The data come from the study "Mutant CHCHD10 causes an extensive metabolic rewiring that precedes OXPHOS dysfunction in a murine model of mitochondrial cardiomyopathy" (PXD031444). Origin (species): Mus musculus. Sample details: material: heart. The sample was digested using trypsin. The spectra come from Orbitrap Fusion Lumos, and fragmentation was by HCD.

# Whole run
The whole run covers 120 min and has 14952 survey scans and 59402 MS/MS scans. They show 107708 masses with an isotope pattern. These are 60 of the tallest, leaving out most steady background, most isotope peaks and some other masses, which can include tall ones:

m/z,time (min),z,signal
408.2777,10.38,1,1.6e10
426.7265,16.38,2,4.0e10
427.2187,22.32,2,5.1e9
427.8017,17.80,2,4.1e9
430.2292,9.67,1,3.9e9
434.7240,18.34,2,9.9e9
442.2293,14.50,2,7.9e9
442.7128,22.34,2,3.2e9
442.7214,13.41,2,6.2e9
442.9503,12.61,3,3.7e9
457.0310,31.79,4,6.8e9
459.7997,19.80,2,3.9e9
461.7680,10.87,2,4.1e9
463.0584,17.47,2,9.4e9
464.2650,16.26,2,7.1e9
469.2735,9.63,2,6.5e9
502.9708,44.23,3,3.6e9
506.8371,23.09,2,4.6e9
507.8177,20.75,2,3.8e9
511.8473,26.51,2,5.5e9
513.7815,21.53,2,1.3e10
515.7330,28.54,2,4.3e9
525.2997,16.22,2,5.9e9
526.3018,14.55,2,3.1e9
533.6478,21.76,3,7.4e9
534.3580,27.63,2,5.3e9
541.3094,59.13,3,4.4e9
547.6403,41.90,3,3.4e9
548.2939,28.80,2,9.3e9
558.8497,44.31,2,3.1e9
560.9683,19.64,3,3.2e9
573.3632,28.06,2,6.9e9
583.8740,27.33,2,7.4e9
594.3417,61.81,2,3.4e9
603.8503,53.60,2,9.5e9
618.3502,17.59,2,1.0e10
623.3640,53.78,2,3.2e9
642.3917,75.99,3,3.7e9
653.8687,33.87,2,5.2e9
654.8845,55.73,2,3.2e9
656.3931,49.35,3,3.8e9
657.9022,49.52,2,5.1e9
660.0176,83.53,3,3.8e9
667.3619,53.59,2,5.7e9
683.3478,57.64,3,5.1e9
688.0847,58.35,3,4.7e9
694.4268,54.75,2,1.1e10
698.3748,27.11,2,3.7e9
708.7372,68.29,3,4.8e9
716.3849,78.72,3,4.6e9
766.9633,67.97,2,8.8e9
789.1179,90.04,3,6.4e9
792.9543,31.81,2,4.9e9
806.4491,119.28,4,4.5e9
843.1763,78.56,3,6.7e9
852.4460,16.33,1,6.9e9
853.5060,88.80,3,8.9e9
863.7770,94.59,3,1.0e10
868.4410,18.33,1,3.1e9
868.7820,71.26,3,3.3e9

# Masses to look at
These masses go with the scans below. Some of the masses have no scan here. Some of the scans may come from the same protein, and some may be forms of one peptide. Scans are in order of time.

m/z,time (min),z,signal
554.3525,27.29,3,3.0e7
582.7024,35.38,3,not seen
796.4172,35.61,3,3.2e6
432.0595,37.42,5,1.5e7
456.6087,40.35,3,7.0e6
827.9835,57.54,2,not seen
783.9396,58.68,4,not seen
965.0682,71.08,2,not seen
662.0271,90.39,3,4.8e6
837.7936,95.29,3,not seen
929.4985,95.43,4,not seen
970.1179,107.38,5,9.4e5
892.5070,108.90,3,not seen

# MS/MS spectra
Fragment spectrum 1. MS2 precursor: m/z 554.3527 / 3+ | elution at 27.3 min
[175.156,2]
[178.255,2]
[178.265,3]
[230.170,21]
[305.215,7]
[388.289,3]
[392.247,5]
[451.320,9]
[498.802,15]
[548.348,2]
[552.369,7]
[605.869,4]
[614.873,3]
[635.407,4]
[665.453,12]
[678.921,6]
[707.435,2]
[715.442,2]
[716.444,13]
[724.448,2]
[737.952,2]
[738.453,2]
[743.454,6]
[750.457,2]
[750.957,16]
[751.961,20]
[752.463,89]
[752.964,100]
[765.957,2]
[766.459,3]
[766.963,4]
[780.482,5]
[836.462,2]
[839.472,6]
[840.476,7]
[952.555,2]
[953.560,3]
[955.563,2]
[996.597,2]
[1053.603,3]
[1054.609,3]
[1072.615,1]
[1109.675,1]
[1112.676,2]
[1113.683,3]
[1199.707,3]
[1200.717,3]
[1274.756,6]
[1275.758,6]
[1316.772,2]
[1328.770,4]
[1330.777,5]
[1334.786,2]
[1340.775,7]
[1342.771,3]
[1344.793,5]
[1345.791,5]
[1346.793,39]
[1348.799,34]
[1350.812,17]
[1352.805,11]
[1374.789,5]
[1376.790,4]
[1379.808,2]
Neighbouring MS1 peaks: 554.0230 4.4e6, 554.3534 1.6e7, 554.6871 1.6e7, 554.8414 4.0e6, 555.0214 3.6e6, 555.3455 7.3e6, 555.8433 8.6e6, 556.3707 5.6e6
Peptide call: [+304.2071]-SGK[+304.2071]DLTK[+304.2071] (highly likely, 90%)
From: Protein SET (Set, Q9EQU5)
Fragment assignments: 451.320 y1, 552.369 y2, 665.453 y3, 780.482 y4, 635.407 y6++, 392.247 b1, 996.597 b4, 498.802 b4++, 1109.675 b5, 605.869 b6++, 548.348 parent-H2O+++, 305.215 intact tag

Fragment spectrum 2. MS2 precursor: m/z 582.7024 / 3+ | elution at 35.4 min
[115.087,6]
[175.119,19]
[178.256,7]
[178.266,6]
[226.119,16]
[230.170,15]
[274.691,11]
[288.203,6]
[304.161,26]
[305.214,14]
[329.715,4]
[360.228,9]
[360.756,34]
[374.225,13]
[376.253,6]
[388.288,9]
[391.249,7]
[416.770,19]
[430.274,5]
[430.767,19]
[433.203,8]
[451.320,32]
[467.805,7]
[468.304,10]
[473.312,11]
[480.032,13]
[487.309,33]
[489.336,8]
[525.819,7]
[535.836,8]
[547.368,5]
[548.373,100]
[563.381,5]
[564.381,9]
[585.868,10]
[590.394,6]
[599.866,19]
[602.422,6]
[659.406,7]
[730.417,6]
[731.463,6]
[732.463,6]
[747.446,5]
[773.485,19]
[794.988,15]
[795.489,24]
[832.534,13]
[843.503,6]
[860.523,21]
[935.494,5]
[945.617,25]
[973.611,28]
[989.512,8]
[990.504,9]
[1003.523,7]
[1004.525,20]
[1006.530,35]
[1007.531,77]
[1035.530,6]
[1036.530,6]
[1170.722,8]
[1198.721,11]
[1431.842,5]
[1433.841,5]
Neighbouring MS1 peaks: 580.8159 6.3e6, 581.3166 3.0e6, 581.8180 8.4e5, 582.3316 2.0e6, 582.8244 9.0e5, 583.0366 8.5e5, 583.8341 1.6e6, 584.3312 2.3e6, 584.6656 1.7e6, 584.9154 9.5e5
Peptide call: [+304.2071]-RQSAILPQPK[+304.2071] (almost certain, 99%)
From: Protein SET (Set, Q9EQU5)
Fragment assignments: 451.320 y1, 548.373 y2, 274.691 y2++, 773.485 y4, 747.446 b4, 374.225 b4++, 860.523 b5, 430.767 b5++, 973.611 b6, 487.309 b6++, 535.836 b7++, 1198.721 b8, 599.866 b8++, 659.406 y3-NH3, 730.417 b4-NH3, 843.503 b5-NH3, 832.534 a5, 945.617 a6, 1170.722 a8, 305.214 intact tag

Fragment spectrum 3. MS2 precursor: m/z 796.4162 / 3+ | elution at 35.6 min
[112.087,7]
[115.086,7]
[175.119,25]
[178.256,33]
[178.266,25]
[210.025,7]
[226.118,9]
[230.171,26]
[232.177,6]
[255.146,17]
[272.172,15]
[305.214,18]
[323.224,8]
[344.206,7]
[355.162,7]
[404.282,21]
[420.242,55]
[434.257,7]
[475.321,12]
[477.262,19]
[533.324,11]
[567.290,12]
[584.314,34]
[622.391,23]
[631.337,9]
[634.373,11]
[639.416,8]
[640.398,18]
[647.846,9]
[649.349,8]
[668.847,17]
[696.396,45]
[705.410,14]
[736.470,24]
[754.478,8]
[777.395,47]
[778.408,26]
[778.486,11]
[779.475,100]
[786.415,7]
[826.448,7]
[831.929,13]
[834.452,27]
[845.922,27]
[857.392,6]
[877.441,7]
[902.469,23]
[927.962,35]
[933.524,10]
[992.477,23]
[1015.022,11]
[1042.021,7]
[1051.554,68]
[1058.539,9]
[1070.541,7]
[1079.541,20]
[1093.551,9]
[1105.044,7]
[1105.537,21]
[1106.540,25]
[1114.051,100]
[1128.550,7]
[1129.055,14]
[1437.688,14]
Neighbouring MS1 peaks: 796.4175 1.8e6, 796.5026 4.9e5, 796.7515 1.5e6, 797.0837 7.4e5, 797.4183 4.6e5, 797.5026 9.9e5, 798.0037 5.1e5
Peptide call: [+304.2071]-VETAEVC[+57.0215]SRPQELPQSPR (almost certain, 99%)
From: Ubiquitin carboxyl-terminal hydrolase MINDY-1 (Mindy1, Q76LS9)
Fragment assignments: 175.119 y1, 272.172 y2, 584.314 y5, 826.448 y7, 1051.554 y9, 647.846 y11++, 777.395 y13++, 877.441 y15++, 927.962 y16++, 992.477 y17++, 404.282 b1, 533.324 b2, 634.373 b3, 705.410 b4, 834.452 b5, 933.524 b6, 1093.551 b7, 668.847 b9++, 845.922 b12++, 902.469 b13++, 1015.022 b15++, 1058.539 b16++, 255.146 y2-NH3, 567.290 y5-NH3, 1437.688 y12-NH3, 355.162 internal PQE, 112.087 imm(R-NH3), 305.214 intact tag

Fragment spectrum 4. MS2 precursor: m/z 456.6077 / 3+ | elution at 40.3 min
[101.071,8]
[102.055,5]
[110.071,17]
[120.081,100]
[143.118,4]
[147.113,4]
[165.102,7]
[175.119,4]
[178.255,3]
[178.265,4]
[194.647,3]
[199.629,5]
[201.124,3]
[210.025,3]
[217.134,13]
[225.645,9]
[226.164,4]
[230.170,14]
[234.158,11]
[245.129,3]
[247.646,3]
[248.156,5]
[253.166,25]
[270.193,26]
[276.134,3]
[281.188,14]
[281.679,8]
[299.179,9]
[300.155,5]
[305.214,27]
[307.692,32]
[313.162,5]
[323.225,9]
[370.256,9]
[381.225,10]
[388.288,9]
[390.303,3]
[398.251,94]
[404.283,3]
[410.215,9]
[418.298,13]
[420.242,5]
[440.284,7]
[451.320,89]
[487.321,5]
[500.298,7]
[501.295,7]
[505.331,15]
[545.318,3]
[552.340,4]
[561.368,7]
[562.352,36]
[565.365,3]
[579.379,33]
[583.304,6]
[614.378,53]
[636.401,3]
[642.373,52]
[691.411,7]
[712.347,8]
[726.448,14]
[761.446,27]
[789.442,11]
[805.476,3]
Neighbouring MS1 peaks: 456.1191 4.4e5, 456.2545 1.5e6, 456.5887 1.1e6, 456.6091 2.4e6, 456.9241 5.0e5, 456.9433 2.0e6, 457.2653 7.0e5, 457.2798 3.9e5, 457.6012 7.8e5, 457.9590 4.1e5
Peptide call: LRQPFFQK[+304.2071] (almost certain, 99%)
From: Protein SET (Set, Q9EQU5)
Fragment assignments: 451.320 y1, 226.164 y1++, 579.379 y2, 726.448 y3, 270.193 b2, 398.251 b3, 199.629 b3++, 248.156 b4++, 642.373 b5, 789.442 b6, 561.368 y2-H2O, 562.352 y2-NH3, 281.679 y2-NH3++, 253.166 b2-NH3, 381.225 b3-NH3, 370.256 a3, 614.378 a5, 761.446 a6, 217.134 internal PF-CO, 245.129 internal PF, 276.134 internal FQ, 101.071 imm(Q), 120.081 imm(F), 305.214 intact tag

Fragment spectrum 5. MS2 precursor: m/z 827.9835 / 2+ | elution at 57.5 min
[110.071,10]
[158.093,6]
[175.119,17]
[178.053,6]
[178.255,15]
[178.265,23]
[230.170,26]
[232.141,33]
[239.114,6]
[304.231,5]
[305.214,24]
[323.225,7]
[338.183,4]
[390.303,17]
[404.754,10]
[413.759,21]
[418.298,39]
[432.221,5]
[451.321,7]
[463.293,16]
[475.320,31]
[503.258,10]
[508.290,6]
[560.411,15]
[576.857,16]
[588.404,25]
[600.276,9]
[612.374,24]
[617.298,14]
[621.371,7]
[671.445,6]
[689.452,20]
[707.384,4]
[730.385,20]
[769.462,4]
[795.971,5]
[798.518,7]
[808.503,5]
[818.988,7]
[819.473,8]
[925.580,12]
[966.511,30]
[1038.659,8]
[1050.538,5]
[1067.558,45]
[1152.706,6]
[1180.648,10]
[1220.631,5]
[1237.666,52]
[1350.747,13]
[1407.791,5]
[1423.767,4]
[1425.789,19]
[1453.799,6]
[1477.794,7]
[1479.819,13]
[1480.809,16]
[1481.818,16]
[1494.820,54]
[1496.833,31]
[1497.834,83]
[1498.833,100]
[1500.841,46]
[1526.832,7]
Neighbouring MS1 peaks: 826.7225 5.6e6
Peptide call: [+304.2071]-LGITHVLNAAEGR (almost certain, 99%)
From: Dual specificity protein phosphatase 3 (Dusp3, Q9D7X3)
Fragment assignments: 175.119 y1, 232.141 y2, 432.221 y4, 503.258 y5, 617.298 y6, 730.385 y7, 966.511 y9, 1067.558 y10, 1180.648 y11, 1237.666 y12, 418.298 b1, 475.320 b2, 588.404 b3, 689.452 b4, 925.580 b6, 463.293 b6++, 1038.659 b7, 1152.706 b8, 576.857 b8++, 612.374 b9++, 158.093 y1-NH3, 600.276 y6-NH3, 1050.538 y10-NH3, 1220.631 y12-NH3, 671.445 b4-H2O, 808.503 b5-H2O, 390.303 a1, 560.411 a3, 819.473 parent-NH3++, 239.114 internal TH, 338.183 internal THV, 110.071 imm(H), 305.214 intact tag

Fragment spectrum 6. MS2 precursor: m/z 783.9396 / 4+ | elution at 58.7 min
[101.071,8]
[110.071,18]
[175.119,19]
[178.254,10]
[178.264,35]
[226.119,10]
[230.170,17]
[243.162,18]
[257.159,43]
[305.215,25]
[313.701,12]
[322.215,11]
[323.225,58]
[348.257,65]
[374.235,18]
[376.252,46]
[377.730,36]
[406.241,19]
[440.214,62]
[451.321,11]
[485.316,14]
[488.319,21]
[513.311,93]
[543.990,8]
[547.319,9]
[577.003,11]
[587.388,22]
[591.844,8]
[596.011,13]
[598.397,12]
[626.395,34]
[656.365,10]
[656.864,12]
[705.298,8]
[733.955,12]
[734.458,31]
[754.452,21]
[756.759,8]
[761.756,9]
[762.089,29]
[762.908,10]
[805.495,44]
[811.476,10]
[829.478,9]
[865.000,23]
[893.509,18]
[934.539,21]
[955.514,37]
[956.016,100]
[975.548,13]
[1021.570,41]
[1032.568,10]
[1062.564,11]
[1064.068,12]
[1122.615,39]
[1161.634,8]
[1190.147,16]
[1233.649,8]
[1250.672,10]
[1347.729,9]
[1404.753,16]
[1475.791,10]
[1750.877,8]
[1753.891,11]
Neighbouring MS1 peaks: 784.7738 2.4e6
Peptide call: [+304.2071]-FRAHLQGPTGTSVAGPQTSEAFVITVR at M+1 (highly likely, 85%); alternatively anything else (less likely, 15%)
From: Chondroitin sulfate proteoglycan 4 (Cspg4, Q8VHY0)
Fragment assignments: 175.119 y1, 488.319 y4, 587.388 y5, 734.458 y6, 805.495 y7, 934.539 y8, 1021.570 y9, 1122.615 y10, 1250.672 y11, 1347.729 y12, 1404.753 y13, 1475.791 y14, 257.159 y2-NH3, 1233.649 y11-NH3, 226.119 internal AGP, 101.071 imm(Q), 110.071 imm(H), 305.215 intact tag

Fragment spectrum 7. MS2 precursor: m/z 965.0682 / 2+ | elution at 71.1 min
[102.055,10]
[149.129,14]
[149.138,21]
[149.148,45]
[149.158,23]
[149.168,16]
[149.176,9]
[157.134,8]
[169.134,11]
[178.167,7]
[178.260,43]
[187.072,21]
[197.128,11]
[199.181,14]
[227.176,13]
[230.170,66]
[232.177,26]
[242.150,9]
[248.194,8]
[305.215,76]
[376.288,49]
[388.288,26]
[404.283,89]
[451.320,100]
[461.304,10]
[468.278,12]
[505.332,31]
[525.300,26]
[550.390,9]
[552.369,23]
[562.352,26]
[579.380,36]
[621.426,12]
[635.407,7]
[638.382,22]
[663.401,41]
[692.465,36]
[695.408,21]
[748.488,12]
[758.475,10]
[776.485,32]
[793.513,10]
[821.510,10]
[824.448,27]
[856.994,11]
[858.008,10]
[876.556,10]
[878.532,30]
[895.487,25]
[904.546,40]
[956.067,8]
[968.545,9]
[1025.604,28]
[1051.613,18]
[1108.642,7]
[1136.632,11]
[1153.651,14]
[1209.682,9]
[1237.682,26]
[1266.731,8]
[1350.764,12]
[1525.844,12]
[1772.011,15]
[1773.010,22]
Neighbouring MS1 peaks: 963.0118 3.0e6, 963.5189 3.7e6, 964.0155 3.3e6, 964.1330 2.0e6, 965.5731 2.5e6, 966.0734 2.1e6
Peptide call: [+304.2071]-VTGTLQFGELQK[+304.2071] (almost certain, 99%)
From: Chondroitin sulfate proteoglycan 4 (Cspg4, Q8VHY0)
Fragment assignments: 451.320 y1, 579.380 y2, 692.465 y3, 821.510 y4, 878.532 y5, 1025.604 y6, 1153.651 y7, 1266.731 y8, 1525.844 y11, 404.283 b1, 505.332 b2, 562.352 b3, 663.401 b4, 776.485 b5, 904.546 b6, 1051.613 b7, 1108.642 b8, 1237.682 b9, 1350.764 b10, 1136.632 y7-NH3, 758.475 b5-H2O, 376.288 a1, 635.407 a4, 748.488 a5, 1209.682 a9, 956.067 parent-H2O++, 187.072 internal GE, 242.150 internal LQ, 102.055 imm(E), 305.215 intact tag

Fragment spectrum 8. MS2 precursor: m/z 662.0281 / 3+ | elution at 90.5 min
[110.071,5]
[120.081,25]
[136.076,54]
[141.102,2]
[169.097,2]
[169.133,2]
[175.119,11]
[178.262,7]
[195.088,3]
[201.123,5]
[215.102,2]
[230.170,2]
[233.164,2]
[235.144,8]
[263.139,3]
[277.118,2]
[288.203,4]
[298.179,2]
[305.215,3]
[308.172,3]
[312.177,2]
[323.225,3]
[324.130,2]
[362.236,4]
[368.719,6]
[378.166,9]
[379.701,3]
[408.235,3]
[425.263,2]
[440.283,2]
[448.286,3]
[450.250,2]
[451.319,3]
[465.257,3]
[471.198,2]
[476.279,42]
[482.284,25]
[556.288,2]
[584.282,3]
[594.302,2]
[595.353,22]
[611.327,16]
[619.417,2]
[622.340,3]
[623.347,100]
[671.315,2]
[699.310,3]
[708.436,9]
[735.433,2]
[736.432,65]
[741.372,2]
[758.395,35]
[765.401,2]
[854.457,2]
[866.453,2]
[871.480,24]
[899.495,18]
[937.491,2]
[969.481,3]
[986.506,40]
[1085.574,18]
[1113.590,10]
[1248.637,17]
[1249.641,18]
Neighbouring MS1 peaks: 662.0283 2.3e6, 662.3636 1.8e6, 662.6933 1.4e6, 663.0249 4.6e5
Peptide call: [+304.2071]-GNFIYVDIFEGHLR (almost certain, 99%)
From: Chondroitin sulfate proteoglycan 4 (Cspg4, Q8VHY0)
Fragment assignments: 175.119 y1, 288.203 y2, 425.263 y3, 482.284 y4, 611.327 y5, 758.395 y6, 379.701 y6++, 871.480 y7, 986.506 y8, 1085.574 y9, 1248.637 y10, 362.236 b1, 476.279 b2, 623.347 b3, 736.432 b4, 899.495 b5, 1113.590 b7, 408.235 y3-NH3, 465.257 y4-NH3, 594.302 y5-NH3, 741.372 y6-NH3, 854.457 y7-NH3, 969.481 y8-NH3, 448.286 a2, 595.353 a3, 708.436 a4, 195.088 internal GH, 215.102 internal VD, 235.144 internal YV-CO, 263.139 internal YV, 277.118 internal FE, 308.172 internal GHL, 324.130 internal EGH, 378.166 internal YVD, 471.198 internal FEGH, 110.071 imm(H), 120.081 imm(F), 136.076 imm(Y), 305.215 intact tag, 1249.641 y10 M+1

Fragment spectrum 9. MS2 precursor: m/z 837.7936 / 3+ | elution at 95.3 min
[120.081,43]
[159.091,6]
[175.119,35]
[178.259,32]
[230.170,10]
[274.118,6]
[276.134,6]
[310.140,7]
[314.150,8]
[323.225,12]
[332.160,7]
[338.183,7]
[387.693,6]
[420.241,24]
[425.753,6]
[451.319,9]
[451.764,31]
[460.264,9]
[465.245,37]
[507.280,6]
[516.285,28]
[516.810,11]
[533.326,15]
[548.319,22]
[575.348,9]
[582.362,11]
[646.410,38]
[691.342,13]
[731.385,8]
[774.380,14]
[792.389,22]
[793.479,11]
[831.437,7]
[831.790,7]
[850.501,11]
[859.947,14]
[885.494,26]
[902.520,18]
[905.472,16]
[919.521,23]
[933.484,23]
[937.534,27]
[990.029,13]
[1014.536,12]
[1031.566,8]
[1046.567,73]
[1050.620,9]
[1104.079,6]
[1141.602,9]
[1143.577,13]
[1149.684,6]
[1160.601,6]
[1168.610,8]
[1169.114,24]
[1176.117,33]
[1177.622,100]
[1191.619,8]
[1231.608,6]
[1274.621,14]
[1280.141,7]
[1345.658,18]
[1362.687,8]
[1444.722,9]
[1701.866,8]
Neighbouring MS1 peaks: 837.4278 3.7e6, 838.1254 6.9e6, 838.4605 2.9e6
Peptide call: [+304.2071]-DLLFGSIVAMEEPTRPIYR (almost certain, 99%)
From: Chondroitin sulfate proteoglycan 4 (Cspg4, Q8VHY0)
Fragment assignments: 175.119 y1, 338.183 y2, 548.319 y4, 902.520 y7, 451.764 y7++, 1031.566 y8, 516.285 y8++, 1160.601 y9, 1362.687 y11, 731.385 y12++, 831.437 y14++, 859.947 y15++, 933.484 y16++, 990.029 y17++, 1046.567 y18++, 420.241 b1, 533.326 b2, 646.410 b3, 793.479 b4, 850.501 b5, 937.534 b6, 1050.620 b7, 1149.684 b8, 885.494 y7-NH3, 1014.536 y8-NH3, 507.280 y8-H2O++, 1143.577 y9-NH3, 1274.621 y10-NH3, 1345.658 y11-NH3, 1444.722 y12-NH3, 1701.866 y15-NH3, 919.521 b6-H2O, 831.790 parent-H2O+++, 120.081 imm(F)

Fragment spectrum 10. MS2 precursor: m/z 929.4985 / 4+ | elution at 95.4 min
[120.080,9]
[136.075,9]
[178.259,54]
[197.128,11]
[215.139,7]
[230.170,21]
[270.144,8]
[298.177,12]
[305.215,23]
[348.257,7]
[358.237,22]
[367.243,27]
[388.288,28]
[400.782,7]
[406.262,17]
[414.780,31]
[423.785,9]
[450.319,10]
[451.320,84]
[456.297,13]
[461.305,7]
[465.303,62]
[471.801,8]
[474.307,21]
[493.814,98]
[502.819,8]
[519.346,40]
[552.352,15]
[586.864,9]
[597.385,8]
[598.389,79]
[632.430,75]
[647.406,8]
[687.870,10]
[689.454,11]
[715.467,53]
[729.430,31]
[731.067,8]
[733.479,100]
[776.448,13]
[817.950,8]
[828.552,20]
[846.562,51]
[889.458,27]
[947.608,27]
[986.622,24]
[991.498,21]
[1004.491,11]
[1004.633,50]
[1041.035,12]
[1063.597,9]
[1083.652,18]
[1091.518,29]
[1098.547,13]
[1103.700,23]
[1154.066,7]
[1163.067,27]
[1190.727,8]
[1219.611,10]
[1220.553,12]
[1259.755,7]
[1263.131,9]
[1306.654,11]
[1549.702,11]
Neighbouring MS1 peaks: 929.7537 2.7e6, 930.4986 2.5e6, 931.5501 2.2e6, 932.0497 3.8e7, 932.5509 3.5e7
Peptide call: [+304.2071]-TILTLTGVSSLEDVK[+304.2071]SNQESDC[+57.0215]MFK[+304.2071] (almost certain, 99%)
From: Glycerol-3-phosphate phosphatase (Pgp, Q8CHP8)
Fragment assignments: 451.320 y1, 598.389 y2, 729.430 y3, 889.458 y4, 1004.491 y5, 1091.518 y6, 1220.553 y7, 1549.702 y10, 991.498 y11++, 1041.035 y12++, 1098.547 y13++, 1163.067 y14++, 1219.611 y15++, 1263.131 y16++, 1306.654 y17++, 406.262 b1, 519.346 b2, 632.430 b3, 733.479 b4, 846.562 b5, 947.608 b6, 1004.633 b7, 1103.700 b8, 1190.727 b9, 1083.652 b15++, 1154.066 y14-H2O++, 715.467 b4-H2O, 828.552 b5-H2O, 986.622 b7-H2O, 1259.755 b10-H2O, 197.128 internal LT-H2O, 215.139 internal LT, 647.406 internal DVK[+304.2071], 776.448 internal EDVK[+304.2071], 120.080 imm(F), 305.215 intact tag

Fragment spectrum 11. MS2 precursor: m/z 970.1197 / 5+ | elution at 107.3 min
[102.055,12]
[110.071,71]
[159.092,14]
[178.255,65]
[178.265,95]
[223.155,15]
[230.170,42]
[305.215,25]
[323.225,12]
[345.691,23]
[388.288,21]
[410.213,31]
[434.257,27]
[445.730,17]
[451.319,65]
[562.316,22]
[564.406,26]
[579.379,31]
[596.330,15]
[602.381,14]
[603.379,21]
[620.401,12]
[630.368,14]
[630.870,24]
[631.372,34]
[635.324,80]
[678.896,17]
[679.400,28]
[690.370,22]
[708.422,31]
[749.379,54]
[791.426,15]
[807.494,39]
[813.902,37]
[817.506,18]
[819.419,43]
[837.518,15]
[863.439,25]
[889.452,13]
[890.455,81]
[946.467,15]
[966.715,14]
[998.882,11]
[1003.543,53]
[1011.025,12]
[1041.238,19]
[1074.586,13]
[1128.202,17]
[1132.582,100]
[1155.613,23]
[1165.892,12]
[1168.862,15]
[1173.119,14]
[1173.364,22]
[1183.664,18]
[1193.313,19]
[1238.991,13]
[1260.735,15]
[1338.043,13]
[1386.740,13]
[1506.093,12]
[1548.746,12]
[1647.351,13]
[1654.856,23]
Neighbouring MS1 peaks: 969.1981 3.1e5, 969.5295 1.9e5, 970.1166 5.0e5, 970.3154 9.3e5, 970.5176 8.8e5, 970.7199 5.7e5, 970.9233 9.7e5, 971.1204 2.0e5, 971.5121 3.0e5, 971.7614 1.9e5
Peptide call: [+304.2071]-EQQEAIEHIDEVQNEIDRLNEQASEEILK[+304.2071]VEQK[+304.2071] (almost certain, 99%)
From: Protein SET (Set, Q9EQU5)
Fragment assignments: 451.319 y1, 579.379 y2, 708.422 y3, 807.494 y4, 620.401 y5++, 1041.238 y21+++, 1155.613 y24+++, 1193.313 y25+++, 1238.991 y26+++, 434.257 b1, 562.316 b2, 690.370 b3, 819.419 b4, 890.455 b5, 1003.543 b6, 1132.582 b7, 635.324 b8++, 749.379 b10++, 813.902 b11++, 863.439 b12++, 946.467 b21+++, 791.426 a4, 966.715 parent-NH3^5, 102.055 imm(E), 110.071 imm(H), 305.215 intact tag

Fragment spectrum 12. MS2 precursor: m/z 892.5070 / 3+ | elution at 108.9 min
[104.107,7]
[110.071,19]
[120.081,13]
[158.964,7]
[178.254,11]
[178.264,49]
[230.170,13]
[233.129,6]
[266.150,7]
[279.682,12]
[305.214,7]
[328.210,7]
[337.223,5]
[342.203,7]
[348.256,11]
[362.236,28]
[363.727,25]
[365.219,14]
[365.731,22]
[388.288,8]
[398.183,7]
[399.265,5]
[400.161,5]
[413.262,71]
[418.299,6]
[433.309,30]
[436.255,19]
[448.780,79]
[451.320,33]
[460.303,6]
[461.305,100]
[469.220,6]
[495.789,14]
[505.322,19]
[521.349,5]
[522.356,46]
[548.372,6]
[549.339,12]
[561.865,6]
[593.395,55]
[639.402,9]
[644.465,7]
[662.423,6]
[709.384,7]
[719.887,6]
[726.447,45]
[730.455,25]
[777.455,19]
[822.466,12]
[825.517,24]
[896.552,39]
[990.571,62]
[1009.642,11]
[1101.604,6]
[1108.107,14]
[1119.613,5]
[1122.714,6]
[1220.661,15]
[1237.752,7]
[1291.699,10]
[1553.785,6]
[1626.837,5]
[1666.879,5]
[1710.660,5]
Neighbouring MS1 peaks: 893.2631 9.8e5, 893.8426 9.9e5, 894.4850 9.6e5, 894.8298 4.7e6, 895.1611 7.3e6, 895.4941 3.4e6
Peptide call: [+304.2071]-GVPPAVALLDFATEPYHAAK[+304.2071] (almost certain, 99%)
From: Chondroitin sulfate proteoglycan 4 (Cspg4, Q8VHY0)
Fragment assignments: 451.320 y1, 522.356 y2, 593.395 y3, 730.455 y4, 365.731 y4++, 990.571 y6, 495.789 y6++, 1119.613 y7, 1220.661 y8, 1291.699 y9, 719.887 y10++, 1553.785 y11, 1666.879 y12, 1108.107 y18++, 362.236 b1, 461.305 b2, 726.447 b5, 825.517 b6, 896.552 b7, 1009.642 b8, 1122.714 b9, 1237.752 b10, 1101.604 y7-H2O, 433.309 a2, 266.150 internal PPA, 342.203 internal LLD, 365.219 internal VPPA, 398.183 internal PYH, 436.255 internal PPAVA, 469.220 internal PYHA, 549.339 internal PPAVAL, 110.071 imm(H), 120.081 imm(F), 305.214 intact tag

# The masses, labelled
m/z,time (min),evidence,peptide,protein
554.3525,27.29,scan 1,[+304.2071]-SGK[+304.2071]DLTK[+304.2071],Set
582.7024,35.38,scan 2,[+304.2071]-RQSAILPQPK[+304.2071],Set
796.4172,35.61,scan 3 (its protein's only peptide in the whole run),[+304.2071]-VETAEVC[+57.0215]SRPQELPQSPR,Mindy1 (rests on one peptide)
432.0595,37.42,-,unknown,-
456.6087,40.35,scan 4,LRQPFFQK[+304.2071],Set
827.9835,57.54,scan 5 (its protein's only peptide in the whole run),[+304.2071]-LGITHVLNAAEGR,Dusp3 (rests on one peptide)
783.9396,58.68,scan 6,[+304.2071]-FRAHLQGPTGTSVAGPQTSEAFVITVR at M+1,Cspg4
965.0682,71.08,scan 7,[+304.2071]-VTGTLQFGELQK[+304.2071],Cspg4
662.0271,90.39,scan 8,[+304.2071]-GNFIYVDIFEGHLR,Cspg4
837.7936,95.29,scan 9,[+304.2071]-DLLFGSIVAMEEPTRPIYR,Cspg4
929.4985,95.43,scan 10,[+304.2071]-TILTLTGVSSLEDVK[+304.2071]SNQESDC[+57.0215]MFK[+304.2071],Pgp
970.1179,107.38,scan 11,[+304.2071]-EQQEAIEHIDEVQNEIDRLNEQASEEILK[+304.2071]VEQK[+304.2071],Set
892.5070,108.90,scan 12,[+304.2071]-GVPPAVALLDFATEPYHAAK[+304.2071],Cspg4

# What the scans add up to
- Scans 1, 2, 4 and 11: 4 peptides of Protein SET (Set, Q9EQU5). These scans cover residues 5-14, 39-71, 75-82 and 174-180 of its 289 residues.
- Scans 6, 7, 8, 9 and 12: 5 peptides of Chondroitin sulfate proteoglycan 4 (Cspg4, Q8VHY0). These scans cover residues 249-262, 704-715, 1067-1085, 1805-1831 and 2155-2174 of its 2327 residues.